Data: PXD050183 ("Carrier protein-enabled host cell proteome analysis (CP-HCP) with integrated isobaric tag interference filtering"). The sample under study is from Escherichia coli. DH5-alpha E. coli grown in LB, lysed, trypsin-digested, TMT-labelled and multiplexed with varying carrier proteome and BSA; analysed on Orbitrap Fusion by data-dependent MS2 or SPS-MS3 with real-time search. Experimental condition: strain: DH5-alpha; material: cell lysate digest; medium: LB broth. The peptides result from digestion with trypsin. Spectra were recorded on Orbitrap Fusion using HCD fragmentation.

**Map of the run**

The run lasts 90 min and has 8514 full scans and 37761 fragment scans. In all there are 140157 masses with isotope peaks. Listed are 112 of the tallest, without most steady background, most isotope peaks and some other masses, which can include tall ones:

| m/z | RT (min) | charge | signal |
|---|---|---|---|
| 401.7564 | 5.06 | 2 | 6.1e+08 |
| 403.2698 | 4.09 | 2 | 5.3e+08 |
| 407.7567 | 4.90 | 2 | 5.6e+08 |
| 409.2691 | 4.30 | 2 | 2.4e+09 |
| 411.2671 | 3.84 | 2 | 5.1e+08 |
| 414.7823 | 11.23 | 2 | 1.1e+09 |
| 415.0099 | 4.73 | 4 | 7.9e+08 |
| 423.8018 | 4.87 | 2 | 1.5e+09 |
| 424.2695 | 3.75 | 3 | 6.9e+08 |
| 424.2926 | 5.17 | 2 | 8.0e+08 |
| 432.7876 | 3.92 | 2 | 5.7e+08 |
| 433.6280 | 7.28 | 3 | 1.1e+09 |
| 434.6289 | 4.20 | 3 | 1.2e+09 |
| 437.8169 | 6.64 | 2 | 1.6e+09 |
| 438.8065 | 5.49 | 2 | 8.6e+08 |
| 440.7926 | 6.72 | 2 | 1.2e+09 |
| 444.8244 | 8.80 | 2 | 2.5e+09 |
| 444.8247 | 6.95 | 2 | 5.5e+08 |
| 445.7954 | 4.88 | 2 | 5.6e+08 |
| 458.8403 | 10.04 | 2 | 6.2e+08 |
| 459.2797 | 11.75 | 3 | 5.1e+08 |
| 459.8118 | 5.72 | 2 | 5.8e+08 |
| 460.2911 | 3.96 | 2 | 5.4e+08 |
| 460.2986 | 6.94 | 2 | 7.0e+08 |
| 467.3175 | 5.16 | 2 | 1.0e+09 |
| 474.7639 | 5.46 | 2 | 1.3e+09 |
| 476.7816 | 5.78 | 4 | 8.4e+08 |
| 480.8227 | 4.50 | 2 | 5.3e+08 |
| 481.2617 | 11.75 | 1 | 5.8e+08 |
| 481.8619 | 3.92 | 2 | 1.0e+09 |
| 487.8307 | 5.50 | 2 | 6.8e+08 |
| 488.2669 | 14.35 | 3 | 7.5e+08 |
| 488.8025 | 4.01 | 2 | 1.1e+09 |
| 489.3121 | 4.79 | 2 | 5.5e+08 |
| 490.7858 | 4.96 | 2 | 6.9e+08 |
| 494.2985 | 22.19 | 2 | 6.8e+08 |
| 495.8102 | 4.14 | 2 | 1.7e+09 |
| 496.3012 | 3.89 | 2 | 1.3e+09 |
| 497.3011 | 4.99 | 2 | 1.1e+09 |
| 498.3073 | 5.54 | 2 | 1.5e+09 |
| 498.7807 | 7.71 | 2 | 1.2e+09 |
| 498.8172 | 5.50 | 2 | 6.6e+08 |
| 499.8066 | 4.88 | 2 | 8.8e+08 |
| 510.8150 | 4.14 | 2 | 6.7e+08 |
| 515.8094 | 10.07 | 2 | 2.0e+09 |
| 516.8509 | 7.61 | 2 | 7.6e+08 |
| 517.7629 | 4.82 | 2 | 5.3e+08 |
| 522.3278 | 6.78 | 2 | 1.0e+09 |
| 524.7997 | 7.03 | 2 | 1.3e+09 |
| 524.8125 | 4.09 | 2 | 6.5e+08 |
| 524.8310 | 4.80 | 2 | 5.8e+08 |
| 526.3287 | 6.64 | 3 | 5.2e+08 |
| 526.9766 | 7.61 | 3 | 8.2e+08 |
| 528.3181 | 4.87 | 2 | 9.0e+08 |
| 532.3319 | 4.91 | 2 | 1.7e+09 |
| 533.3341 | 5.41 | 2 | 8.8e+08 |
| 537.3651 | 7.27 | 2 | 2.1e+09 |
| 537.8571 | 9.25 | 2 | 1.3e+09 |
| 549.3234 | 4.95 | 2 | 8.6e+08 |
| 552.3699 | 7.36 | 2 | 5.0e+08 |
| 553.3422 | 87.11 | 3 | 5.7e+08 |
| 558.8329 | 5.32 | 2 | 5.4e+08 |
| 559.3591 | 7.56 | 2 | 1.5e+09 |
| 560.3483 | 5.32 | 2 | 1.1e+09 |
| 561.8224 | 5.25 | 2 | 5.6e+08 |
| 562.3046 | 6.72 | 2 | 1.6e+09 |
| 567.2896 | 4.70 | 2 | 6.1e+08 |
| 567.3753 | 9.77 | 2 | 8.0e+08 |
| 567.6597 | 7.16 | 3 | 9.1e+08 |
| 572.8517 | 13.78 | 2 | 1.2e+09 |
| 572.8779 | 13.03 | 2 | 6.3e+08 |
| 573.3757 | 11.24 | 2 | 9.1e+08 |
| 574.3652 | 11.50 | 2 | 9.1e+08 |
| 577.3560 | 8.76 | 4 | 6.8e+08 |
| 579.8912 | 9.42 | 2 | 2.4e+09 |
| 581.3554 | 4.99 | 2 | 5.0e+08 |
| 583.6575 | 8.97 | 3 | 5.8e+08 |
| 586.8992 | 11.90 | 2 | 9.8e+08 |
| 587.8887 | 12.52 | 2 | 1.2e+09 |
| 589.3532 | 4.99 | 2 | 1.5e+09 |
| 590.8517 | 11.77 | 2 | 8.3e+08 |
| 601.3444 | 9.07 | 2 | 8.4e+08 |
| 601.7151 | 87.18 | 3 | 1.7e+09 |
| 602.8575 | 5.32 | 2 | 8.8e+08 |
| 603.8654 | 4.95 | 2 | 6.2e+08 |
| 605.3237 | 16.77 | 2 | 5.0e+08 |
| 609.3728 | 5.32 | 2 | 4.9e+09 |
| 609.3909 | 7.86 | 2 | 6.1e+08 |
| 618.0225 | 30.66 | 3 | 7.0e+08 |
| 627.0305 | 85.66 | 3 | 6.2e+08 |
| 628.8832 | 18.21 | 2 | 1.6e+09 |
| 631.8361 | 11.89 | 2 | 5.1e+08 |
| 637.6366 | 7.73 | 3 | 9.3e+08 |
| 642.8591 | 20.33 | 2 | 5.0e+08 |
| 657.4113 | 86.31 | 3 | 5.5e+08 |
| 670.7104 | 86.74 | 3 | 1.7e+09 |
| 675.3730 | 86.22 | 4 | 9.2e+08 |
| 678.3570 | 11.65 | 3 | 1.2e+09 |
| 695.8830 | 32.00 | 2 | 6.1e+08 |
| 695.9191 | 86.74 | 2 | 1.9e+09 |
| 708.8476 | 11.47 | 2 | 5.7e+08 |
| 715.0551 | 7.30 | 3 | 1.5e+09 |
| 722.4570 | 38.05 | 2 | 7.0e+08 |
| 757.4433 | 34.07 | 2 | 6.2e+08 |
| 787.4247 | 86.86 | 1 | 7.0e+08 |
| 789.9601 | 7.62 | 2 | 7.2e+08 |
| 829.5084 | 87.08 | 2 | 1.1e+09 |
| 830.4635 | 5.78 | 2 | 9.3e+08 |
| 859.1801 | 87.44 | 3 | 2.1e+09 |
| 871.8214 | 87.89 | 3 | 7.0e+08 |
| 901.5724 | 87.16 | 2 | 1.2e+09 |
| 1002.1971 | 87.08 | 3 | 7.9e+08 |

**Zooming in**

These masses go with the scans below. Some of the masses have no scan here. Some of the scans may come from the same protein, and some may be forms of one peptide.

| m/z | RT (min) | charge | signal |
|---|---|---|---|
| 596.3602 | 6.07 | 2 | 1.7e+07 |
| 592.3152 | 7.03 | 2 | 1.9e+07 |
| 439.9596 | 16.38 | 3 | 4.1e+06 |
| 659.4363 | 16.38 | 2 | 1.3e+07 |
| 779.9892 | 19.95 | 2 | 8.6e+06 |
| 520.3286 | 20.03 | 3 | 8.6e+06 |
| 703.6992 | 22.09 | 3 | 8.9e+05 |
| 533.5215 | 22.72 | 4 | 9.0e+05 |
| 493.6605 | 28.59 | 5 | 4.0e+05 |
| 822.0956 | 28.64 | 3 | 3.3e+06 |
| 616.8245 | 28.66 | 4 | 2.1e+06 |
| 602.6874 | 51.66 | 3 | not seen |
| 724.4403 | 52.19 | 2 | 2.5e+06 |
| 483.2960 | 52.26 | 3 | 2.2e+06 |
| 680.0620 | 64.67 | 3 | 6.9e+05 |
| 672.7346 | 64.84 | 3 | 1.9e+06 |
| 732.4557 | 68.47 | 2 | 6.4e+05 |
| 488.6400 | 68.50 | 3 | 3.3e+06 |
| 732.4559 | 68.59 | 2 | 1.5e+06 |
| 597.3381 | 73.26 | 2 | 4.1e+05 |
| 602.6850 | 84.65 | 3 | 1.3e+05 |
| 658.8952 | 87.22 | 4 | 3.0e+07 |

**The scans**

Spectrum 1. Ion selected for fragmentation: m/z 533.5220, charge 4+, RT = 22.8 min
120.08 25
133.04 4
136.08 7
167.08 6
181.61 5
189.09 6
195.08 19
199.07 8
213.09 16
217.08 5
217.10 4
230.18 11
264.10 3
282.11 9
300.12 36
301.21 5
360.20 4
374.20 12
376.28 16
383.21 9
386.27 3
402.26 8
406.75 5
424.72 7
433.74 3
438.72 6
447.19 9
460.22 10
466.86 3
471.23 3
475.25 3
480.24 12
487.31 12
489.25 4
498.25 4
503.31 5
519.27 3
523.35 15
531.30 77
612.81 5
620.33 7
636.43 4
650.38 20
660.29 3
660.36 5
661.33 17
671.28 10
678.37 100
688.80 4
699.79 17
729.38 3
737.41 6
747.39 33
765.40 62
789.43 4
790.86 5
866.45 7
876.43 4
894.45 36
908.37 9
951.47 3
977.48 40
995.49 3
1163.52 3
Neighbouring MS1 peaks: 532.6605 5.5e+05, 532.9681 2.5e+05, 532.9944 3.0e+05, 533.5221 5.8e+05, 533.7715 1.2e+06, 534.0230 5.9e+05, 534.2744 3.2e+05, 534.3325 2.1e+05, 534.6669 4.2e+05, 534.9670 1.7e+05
Peptide matches:
- [+229.1629]-GVTYC[+57.0215]PHC[+57.0215]DGPLFK[+229.1629] with a sodium ion in place of a proton (+21.982 Da) (unlocalised): 0.90
Identified fragments: {"120.08": "imm. F", "133.04": "imm. C(cam)", "136.08": "imm. Y", "376.28": "y1", "386.27": "b2", "487.31": "b3", "523.35": "y2", "612.81": "y8++", "636.43": "y3", "650.38": "b4", "661.33": "y9++", "671.28": "b9++", "699.79": "b10++"}

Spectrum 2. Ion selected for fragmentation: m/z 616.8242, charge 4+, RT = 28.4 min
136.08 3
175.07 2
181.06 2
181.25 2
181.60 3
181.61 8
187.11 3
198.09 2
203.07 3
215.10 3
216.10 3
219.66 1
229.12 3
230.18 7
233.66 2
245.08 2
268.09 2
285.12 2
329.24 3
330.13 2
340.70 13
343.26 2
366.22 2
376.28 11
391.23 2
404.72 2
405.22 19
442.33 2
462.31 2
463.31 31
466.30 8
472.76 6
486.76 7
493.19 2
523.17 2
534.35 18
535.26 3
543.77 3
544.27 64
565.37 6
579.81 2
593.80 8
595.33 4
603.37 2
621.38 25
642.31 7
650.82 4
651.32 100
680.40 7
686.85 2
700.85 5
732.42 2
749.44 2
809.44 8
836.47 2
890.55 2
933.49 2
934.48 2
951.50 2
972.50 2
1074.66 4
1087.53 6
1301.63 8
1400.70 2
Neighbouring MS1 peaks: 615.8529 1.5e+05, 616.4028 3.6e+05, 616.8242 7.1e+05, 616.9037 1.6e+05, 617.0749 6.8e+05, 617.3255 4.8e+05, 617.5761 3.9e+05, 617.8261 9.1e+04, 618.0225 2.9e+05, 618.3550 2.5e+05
Peptide matches:
- [+229.1629]-VHVDEYDVDVIDSQSASK[+229.1629]: 0.99
Identified fragments: {"136.08": "imm. Y", "175.07": "DS-CO internal", "187.11": "VD-CO internal", "198.09": "SQ-H2O internal", "203.07": "DS internal", "215.10": "VD internal", "216.10": "SQ internal", "229.12": "ID internal", "233.66": "b2++", "245.08": "DE internal", "329.24": "b1", "330.13": "DVD internal", "340.70": "b4++", "366.22": "y5-H2O++", "376.28": "y1", "405.22": "b5++", "463.31": "y2", "466.30": "b2", "486.76": "b6++", "493.19": "YDVD internal", "523.17": "DEYD internal", "534.35": "y3", "535.26": "b7-H2O++", "544.27": "b7++", "565.37": "b3", "593.80": "b8++", "603.37": "y4-H2O", "621.38": "y4", "642.31": "b9-H2O++", "651.32": "b9++", "680.40": "b4", "700.85": "b10++", "732.42": "y5-NH3", "749.44": "y5", "809.44": "b5", "836.47": "y6", "933.49": "y7-H2O", "934.48": "y7-NH3", "951.50": "y7", "972.50": "b6", "1087.53": "b7", "1301.63": "b9", "1400.70": "b10"}

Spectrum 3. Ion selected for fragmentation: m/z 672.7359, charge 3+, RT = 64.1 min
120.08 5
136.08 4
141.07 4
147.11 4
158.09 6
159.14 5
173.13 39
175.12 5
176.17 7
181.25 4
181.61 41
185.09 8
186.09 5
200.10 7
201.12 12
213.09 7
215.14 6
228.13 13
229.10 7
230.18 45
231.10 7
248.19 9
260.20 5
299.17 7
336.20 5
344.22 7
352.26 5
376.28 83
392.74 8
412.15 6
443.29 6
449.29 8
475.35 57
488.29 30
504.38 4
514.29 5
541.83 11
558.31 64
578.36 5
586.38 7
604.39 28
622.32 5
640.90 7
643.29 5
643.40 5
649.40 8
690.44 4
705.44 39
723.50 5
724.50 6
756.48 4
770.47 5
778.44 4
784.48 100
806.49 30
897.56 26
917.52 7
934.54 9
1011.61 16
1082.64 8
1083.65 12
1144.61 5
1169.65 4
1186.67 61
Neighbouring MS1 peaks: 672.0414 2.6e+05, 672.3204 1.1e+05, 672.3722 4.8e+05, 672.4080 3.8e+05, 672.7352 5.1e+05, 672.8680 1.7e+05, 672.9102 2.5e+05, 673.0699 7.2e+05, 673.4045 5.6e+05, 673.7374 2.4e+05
Peptide matches:
- [+229.1629]-NVDIILNAQTTEVK[+229.1629]: 0.99
Identified fragments: {"158.09": "NA-CO internal", "186.09": "NA internal", "200.10": "AQ internal", "213.09": "TE-H2O internal", "228.13": "LN internal", "231.10": "TE internal", "299.17": "LNA internal", "344.22": "b1", "376.28": "y1", "443.29": "b2", "475.35": "y2", "558.31": "b3", "586.38": "y3-H2O", "604.39": "y3", "705.44": "y4", "756.48": "a5", "784.48": "b5", "806.49": "y5", "897.56": "b6", "917.52": "y6-NH3", "934.54": "y6", "1011.61": "b7", "1082.64": "b8"}

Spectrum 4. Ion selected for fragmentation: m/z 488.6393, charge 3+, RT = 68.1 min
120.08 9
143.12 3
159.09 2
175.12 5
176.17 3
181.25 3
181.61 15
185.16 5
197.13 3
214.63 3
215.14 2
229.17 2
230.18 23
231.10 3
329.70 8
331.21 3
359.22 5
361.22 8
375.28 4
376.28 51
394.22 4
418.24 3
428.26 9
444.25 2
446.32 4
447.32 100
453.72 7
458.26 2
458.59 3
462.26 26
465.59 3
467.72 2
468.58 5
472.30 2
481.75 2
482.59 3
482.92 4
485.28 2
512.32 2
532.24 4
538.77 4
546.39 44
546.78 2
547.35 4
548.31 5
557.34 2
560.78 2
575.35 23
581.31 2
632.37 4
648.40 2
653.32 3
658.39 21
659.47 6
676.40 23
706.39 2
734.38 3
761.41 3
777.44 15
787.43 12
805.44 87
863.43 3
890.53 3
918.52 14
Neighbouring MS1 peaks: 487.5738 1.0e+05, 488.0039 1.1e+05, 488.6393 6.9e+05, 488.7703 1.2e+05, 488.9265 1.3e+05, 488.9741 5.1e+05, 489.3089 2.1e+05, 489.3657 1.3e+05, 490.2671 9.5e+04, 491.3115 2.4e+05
Peptide matches:
- [+229.1629]-MTLTEIVAK[+229.1629]: 0.99
Identified fragments: {"361.22": "b1", "376.28": "y1", "444.25": "b2-H2O", "447.32": "y2", "462.26": "b2", "546.39": "y3", "547.35": "a3", "557.34": "b3-H2O", "575.35": "b3", "648.40": "a4", "658.39": "b4-H2O", "659.47": "y4", "676.40": "b4", "777.44": "a5", "787.43": "b5-H2O", "805.44": "b5", "890.53": "a6", "918.52": "b6"}

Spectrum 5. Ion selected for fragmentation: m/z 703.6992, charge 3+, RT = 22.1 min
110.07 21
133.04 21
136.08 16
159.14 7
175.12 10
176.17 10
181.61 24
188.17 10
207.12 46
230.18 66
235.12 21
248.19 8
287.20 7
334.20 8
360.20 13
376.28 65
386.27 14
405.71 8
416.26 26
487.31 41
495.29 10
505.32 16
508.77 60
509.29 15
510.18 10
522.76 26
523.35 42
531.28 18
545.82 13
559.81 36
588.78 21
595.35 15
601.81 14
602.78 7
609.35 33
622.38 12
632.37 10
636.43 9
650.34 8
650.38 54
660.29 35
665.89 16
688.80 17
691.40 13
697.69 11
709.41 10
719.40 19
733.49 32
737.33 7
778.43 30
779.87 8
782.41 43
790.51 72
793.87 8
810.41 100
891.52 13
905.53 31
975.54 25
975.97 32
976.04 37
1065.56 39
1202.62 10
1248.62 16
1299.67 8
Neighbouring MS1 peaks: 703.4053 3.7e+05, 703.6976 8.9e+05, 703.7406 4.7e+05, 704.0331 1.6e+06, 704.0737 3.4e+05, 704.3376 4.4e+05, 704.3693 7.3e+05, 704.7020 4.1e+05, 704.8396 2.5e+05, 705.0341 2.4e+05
Against scan 1, the neutral mass is about 21.98 Da lighter. Recurring here: scan 1's b2, b3, b4, y1, y2 and y3. Shifted by that mass, divided by the ion's charge: that scan's b9++ to 660.29, b10++ to 688.80, y8++ to 601.81, y9++ to 650.34.
Peptide matches:
- [+229.1629]-GVTYC[+57.0215]PHC[+57.0215]DGPLFK[+229.1629]: 0.99
Identified fragments: {"110.07": "imm. H", "133.04": "imm. C(cam)", "136.08": "imm. Y", "207.12": "PH-CO internal", "235.12": "PH internal", "376.28": "y1", "386.27": "b2", "487.31": "b3", "510.18": "PHC[+57.0215]D internal", "522.76": "b7++", "523.35": "y2", "601.81": "y8++", "602.78": "b8++", "622.38": "a4", "632.37": "b4-H2O", "636.43": "y3", "650.34": "y9++", "650.38": "b4", "660.29": "b9++", "688.80": "b10++", "697.69": "precursor-H2O+++", "733.49": "y4", "737.33": "b11++", "782.41": "a5", "790.51": "y5", "793.87": "b12++", "810.41": "b5", "905.53": "y6", "1065.56": "y7", "1202.62": "y8", "1299.67": "y9"}

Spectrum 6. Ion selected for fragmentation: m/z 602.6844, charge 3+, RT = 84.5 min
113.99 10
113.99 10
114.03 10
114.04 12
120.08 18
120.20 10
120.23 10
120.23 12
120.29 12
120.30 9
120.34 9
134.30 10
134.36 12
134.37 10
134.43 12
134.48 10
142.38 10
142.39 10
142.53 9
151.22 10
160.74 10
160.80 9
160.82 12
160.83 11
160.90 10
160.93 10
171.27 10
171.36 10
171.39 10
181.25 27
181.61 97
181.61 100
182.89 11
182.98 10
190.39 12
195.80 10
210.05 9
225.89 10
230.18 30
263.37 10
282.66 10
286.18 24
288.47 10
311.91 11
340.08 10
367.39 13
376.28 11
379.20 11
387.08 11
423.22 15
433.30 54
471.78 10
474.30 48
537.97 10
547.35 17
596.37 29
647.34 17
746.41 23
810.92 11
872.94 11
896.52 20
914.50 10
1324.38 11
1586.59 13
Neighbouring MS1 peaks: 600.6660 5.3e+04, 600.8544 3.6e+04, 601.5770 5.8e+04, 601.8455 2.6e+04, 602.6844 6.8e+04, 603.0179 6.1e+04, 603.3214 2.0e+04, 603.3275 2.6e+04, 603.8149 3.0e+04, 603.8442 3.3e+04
Peptide matches:
- [+229.1629]-NVM[+15.9949]GVPAVFVNGK[+229.1629]: 0.90
Identified fragments: {"120.08": "imm. F", "376.28": "y1", "433.30": "y2", "547.35": "y3", "647.34": "b4", "746.41": "b5", "914.50": "b7"}

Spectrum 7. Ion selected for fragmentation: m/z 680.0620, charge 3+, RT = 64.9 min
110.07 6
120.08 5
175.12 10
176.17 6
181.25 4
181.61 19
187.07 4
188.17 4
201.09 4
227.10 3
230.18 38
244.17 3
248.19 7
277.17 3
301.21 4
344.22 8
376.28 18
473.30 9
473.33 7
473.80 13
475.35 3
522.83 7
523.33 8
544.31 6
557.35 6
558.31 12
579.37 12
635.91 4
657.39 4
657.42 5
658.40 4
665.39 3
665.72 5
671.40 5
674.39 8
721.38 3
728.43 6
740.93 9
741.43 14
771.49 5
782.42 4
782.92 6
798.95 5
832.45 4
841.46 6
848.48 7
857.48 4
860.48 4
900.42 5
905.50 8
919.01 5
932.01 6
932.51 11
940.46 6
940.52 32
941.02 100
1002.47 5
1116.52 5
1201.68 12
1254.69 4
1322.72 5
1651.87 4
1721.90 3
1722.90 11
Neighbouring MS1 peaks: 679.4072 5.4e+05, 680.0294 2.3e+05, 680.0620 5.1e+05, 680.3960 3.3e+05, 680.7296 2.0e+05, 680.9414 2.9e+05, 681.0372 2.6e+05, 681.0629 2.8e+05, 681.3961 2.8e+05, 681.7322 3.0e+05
Peptide matches:
- [+229.1629]-NVDIILNAQTTEVK[+229.1629], carrying a sodium ion in place of a proton (+21.982 Da) at an undetermined site: 0.40
- none of these: 0.60
Identified fragments: {"344.22": "b1", "376.28": "y1", "475.35": "y2", "558.31": "b3", "671.40": "b4", "674.39": "precursor-NH3+++", "740.93": "y11++", "741.43": "y11++ 13C", "1254.69": "y9"}

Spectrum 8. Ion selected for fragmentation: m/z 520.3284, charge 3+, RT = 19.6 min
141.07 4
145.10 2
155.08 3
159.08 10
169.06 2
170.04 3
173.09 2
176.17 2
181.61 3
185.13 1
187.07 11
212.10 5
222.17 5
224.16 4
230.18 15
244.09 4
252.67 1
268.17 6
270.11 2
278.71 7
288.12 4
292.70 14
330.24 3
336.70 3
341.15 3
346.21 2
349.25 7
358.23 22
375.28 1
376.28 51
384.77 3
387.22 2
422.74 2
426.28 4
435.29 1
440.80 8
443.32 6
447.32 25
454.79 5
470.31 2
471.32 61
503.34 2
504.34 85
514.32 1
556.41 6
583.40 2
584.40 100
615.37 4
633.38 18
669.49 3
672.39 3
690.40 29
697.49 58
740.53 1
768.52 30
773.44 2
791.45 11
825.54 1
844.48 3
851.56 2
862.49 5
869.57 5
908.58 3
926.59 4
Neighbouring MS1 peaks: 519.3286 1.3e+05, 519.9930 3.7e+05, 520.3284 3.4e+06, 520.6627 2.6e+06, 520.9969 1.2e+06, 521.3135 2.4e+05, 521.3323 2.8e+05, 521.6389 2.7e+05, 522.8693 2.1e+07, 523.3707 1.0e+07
Peptide matches:
- [+229.1629]-QIIIATGEGAK[+229.1629]: 0.99
Identified fragments: {"141.07": "TG-H2O internal", "145.10": "AT-CO internal", "155.08": "AT-H2O internal", "159.08": "TG internal", "169.06": "GE-H2O internal", "173.09": "AT internal", "185.13": "IA internal", "187.07": "GE internal", "224.16": "y2++", "244.09": "GEG internal", "252.67": "y3++", "330.24": "a1", "336.70": "y5-H2O++", "358.23": "b1", "376.28": "y1", "387.22": "y6-H2O++", "422.74": "y7-H2O++", "443.32": "a2", "447.32": "y2", "471.32": "b2", "504.34": "y3", "514.32": "precursor-H2O+++", "556.41": "a3", "584.40": "b3", "615.37": "y4-H2O", "633.38": "y4", "669.49": "a4", "672.39": "y5-H2O", "690.40": "y5", "697.49": "b4", "740.53": "a5", "768.52": "b5", "773.44": "y6-H2O", "791.45": "y6", "844.48": "y7-H2O", "851.56": "b6-H2O", "862.49": "y7", "869.57": "b6", "908.58": "b7-H2O", "926.59": "b7"}

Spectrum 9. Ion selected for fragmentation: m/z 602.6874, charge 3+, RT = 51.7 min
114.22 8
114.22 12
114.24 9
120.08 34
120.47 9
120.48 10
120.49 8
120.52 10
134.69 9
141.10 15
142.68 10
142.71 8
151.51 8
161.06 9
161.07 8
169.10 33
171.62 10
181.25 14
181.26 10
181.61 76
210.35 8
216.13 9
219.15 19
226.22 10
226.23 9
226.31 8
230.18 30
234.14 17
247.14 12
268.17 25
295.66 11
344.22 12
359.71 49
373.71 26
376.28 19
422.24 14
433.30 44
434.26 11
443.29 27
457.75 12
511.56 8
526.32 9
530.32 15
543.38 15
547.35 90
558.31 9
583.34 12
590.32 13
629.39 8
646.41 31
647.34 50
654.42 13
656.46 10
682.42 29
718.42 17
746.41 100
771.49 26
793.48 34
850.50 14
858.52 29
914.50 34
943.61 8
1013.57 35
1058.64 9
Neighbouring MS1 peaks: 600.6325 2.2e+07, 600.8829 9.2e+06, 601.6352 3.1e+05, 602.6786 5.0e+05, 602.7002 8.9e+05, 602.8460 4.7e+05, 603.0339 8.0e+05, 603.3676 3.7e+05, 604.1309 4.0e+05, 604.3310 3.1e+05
Same precursor as scan 6, but 33 min earlier. Shared peaks include that scan's b4, b5, b7, y1, y2 and y3.
Peptide matches:
- [+229.1629]-NVM[+15.9949]GVPAVFVNGK[+229.1629]: 0.99
Identified fragments: {"120.08": "imm. F", "344.22": "b1", "376.28": "y1", "433.30": "y2", "443.29": "b2", "526.32": "b3-CH4SO", "530.32": "y3-NH3", "547.35": "y3", "583.34": "b4-CH4SO", "590.32": "b3", "629.39": "y4-NH3", "646.41": "y4", "647.34": "b4", "682.42": "b5-CH4SO", "718.42": "a5", "746.41": "b5", "793.48": "y5", "850.50": "b7-CH4SO", "914.50": "b7", "1013.57": "b8"}

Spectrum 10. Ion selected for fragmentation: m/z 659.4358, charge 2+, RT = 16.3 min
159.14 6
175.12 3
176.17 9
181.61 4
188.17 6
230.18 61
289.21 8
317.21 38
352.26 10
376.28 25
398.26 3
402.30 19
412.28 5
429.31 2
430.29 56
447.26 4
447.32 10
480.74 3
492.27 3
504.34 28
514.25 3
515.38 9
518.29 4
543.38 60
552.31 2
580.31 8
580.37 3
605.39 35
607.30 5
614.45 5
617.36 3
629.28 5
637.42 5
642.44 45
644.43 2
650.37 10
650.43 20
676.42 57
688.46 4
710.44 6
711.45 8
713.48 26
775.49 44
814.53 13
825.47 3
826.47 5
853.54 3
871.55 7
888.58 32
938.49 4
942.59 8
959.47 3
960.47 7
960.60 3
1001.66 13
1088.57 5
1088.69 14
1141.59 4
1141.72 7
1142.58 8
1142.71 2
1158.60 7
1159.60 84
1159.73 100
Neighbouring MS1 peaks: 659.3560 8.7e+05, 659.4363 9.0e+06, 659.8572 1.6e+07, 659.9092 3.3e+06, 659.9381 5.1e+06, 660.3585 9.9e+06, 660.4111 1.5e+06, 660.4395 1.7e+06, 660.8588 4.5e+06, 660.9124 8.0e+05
Peptide matches:
- [+229.1629]-SIIVATGAK[+229.1629]: 0.99
Identified fragments: {"289.21": "a1", "317.21": "b1", "376.28": "y1", "402.30": "a2", "412.28": "b2-H2O", "429.31": "y2-H2O", "430.29": "b2", "447.32": "y2", "504.34": "y3", "515.38": "a3", "543.38": "b3", "605.39": "y4", "614.45": "a4", "642.44": "b4", "650.43": "precursor-H2O++", "676.42": "y5", "713.48": "b5", "775.49": "y6", "814.53": "b6", "853.54": "b7-H2O", "871.55": "b7", "888.58": "y7", "942.59": "b8", "1001.66": "y8"}

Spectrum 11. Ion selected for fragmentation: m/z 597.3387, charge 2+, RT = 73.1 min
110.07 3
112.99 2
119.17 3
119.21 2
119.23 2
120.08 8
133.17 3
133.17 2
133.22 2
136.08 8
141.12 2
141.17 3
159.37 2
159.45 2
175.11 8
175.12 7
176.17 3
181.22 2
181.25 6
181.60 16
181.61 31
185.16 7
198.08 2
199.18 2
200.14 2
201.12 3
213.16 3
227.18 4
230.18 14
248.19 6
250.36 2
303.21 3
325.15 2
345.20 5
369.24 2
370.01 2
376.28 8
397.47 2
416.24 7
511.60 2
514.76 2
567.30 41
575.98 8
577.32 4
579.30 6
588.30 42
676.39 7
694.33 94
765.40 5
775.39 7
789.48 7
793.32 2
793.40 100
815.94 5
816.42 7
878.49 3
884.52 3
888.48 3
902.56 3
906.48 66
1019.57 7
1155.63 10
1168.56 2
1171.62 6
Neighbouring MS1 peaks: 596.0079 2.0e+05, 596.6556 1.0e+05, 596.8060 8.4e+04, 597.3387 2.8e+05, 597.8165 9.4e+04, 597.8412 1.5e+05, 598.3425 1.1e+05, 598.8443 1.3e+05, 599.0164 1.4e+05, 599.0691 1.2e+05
Peptide matches:
- [+229.1629]-DAYDVLIVG: 0.99
Identified fragments: {"136.08": "imm. Y", "175.11": "y2", "185.16": "VL-CO internal", "199.18": "LI-CO internal", "213.16": "VL internal", "227.18": "LI internal", "345.20": "b1", "416.24": "b2", "579.30": "b3", "694.33": "b4", "765.40": "a5", "775.39": "b5-H2O", "793.40": "b5", "878.49": "a6", "888.48": "b6-H2O", "906.48": "b6", "1019.57": "b7"}

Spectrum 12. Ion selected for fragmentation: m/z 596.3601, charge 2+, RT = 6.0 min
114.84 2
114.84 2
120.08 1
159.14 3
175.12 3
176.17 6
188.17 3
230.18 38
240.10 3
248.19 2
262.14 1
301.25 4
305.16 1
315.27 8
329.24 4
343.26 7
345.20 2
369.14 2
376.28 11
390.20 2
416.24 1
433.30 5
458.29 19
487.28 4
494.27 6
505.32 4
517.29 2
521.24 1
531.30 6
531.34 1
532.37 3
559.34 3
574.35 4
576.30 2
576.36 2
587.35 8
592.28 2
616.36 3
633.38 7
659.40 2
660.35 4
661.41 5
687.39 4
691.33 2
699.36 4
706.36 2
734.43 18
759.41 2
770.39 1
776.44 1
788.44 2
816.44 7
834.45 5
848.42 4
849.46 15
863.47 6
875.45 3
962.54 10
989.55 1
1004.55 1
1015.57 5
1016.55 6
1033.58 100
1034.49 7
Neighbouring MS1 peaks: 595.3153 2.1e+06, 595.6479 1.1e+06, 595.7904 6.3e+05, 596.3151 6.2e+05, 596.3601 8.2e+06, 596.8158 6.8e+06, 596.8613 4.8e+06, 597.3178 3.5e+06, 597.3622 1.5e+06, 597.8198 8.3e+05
Peptide matches:
- [+229.1629]-IDTGAEK[+229.1629]: 0.99
Identified fragments: {"315.27": "a1", "343.26": "b1", "376.28": "y1", "458.29": "b2", "505.32": "y2", "531.34": "a3", "559.34": "b3", "576.36": "y3", "587.35": "precursor-H2O++", "616.36": "b4", "633.38": "y4", "659.40": "a5", "687.39": "b5", "734.43": "y5", "788.44": "a6", "816.44": "b6", "849.46": "y6"}

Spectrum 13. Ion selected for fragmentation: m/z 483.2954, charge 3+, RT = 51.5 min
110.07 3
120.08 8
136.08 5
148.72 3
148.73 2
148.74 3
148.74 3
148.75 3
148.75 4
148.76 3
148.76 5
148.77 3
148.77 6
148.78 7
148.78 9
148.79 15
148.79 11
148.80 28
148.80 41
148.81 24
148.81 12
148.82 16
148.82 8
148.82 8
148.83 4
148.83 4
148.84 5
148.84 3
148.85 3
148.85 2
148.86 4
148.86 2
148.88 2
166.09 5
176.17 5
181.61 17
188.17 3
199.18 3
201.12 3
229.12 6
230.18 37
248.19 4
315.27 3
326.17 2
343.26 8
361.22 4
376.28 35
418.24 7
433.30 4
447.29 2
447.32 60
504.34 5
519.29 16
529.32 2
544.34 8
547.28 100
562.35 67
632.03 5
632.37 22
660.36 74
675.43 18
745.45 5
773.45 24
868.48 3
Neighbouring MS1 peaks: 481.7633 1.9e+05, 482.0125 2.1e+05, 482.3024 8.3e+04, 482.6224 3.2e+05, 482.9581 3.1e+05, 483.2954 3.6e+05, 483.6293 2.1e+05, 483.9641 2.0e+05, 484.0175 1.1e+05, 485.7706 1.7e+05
Peptide matches:
- [+229.1629]-MGEIIIDAK[+229.1629]: 0.99
Identified fragments: {"361.22": "b1", "376.28": "y1", "418.24": "b2", "447.32": "y2", "519.29": "a3", "544.34": "y8++", "547.28": "b3", "562.35": "y3", "632.37": "a4", "660.36": "b4", "675.43": "y4", "745.45": "a5", "773.45": "b5"}

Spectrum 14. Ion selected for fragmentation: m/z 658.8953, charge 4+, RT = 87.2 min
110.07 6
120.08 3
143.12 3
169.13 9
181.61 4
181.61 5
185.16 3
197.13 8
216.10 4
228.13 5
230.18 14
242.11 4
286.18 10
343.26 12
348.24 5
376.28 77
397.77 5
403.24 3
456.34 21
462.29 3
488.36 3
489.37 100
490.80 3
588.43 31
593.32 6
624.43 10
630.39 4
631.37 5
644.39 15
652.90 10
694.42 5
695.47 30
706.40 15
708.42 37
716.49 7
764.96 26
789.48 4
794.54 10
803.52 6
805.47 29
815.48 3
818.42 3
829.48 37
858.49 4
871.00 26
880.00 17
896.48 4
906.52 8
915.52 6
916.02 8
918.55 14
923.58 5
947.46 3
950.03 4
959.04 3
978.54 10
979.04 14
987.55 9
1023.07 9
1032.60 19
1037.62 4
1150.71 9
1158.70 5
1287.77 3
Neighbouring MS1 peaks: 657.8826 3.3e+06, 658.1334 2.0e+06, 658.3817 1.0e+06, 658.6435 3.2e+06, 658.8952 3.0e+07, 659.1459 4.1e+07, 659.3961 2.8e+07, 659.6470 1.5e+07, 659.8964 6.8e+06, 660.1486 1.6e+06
Peptide matches:
- [+229.1629]-LIPAAVEGGLHQIETASGAVLK[+229.1629]: 0.99
Identified fragments: {"110.07": "imm. H", "216.10": "ASG internal", "228.13": "GGL internal", "343.26": "b1", "376.28": "y1", "456.34": "b2", "489.37": "y2", "588.43": "y3", "624.43": "b4", "644.39": "b11++", "695.47": "b5", "708.42": "b12++", "716.49": "y5", "764.96": "b13++", "794.54": "b6", "803.52": "y6", "829.48": "b14++", "871.00": "b15-H2O++", "880.00": "b15++", "906.52": "b16-H2O++", "915.52": "b16++", "916.02": "b16++ 13C", "923.58": "b7", "950.03": "b17-H2O++", "959.04": "b17++", "978.54": "b18-H2O++", "979.04": "b18-NH3++", "987.55": "b18++", "1023.07": "b19++", "1037.62": "b9", "1150.71": "b10", "1287.77": "b11"}

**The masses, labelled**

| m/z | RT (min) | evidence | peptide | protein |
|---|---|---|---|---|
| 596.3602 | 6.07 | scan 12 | [+229.1629]-IDTGAEK[+229.1629] | ahpF |
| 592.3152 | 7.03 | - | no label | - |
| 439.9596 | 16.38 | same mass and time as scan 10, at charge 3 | [+229.1629]-SIIVATGAK[+229.1629] | ahpF |
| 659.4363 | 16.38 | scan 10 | [+229.1629]-SIIVATGAK[+229.1629] | ahpF |
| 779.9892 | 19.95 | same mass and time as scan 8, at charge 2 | [+229.1629]-QIIIATGEGAK[+229.1629] | ahpF |
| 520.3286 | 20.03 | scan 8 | [+229.1629]-QIIIATGEGAK[+229.1629] | ahpF |
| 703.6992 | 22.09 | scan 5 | [+229.1629]-GVTYC[+57.0215]PHC[+57.0215]DGPLFK[+229.1629] | ahpF |
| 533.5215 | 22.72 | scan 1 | [+229.1629]-GVTYC[+57.0215]PHC[+57.0215]DGPLFK[+229.1629] + a sodium ion in place of a proton (+21.982 Da) (site open) | ahpF |
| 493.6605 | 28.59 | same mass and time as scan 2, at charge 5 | [+229.1629]-VHVDEYDVDVIDSQSASK[+229.1629] | ahpF |
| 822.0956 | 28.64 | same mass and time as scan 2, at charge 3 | [+229.1629]-VHVDEYDVDVIDSQSASK[+229.1629] | ahpF |
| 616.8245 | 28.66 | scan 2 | [+229.1629]-VHVDEYDVDVIDSQSASK[+229.1629] | ahpF |
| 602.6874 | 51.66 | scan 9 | [+229.1629]-NVM[+15.9949]GVPAVFVNGK[+229.1629] | ahpF |
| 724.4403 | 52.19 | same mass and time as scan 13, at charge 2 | [+229.1629]-MGEIIIDAK[+229.1629] | ahpF |
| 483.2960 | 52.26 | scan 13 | [+229.1629]-MGEIIIDAK[+229.1629] | ahpF |
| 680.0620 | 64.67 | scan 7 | [+229.1629]-NVDIILNAQTTEVK[+229.1629] with a sodium ion in place of a proton (+21.982 Da); the site is not settled (only a guess) | ahpF, if the peptide is right |
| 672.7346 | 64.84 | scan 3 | [+229.1629]-NVDIILNAQTTEVK[+229.1629] | ahpF |
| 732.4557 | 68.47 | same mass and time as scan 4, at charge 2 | [+229.1629]-MTLTEIVAK[+229.1629] | ahpF |
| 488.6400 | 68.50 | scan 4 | [+229.1629]-MTLTEIVAK[+229.1629] | ahpF |
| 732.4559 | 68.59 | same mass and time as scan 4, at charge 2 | [+229.1629]-MTLTEIVAK[+229.1629] | ahpF |
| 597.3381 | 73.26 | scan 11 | [+229.1629]-DAYDVLIVG | ahpF |
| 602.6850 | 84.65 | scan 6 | [+229.1629]-NVM[+15.9949]GVPAVFVNGK[+229.1629] | ahpF |
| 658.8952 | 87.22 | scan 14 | [+229.1629]-LIPAAVEGGLHQIETASGAVLK[+229.1629] | ahpF |

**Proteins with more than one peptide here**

- Scans 1, 2, 3, 4, 5, 6, 8, 9, 10, 11, 12, 13 and 14: 11 peptides of Alkyl hydroperoxide reductase subunit F (ahpF, P35340). These scans cover residues 167-179, 186-201, 211-219, 275-314, 317-325, 341-354, 405-418, 467-475 and 496-506 of its 521 residues. Scan 7 may belong here too.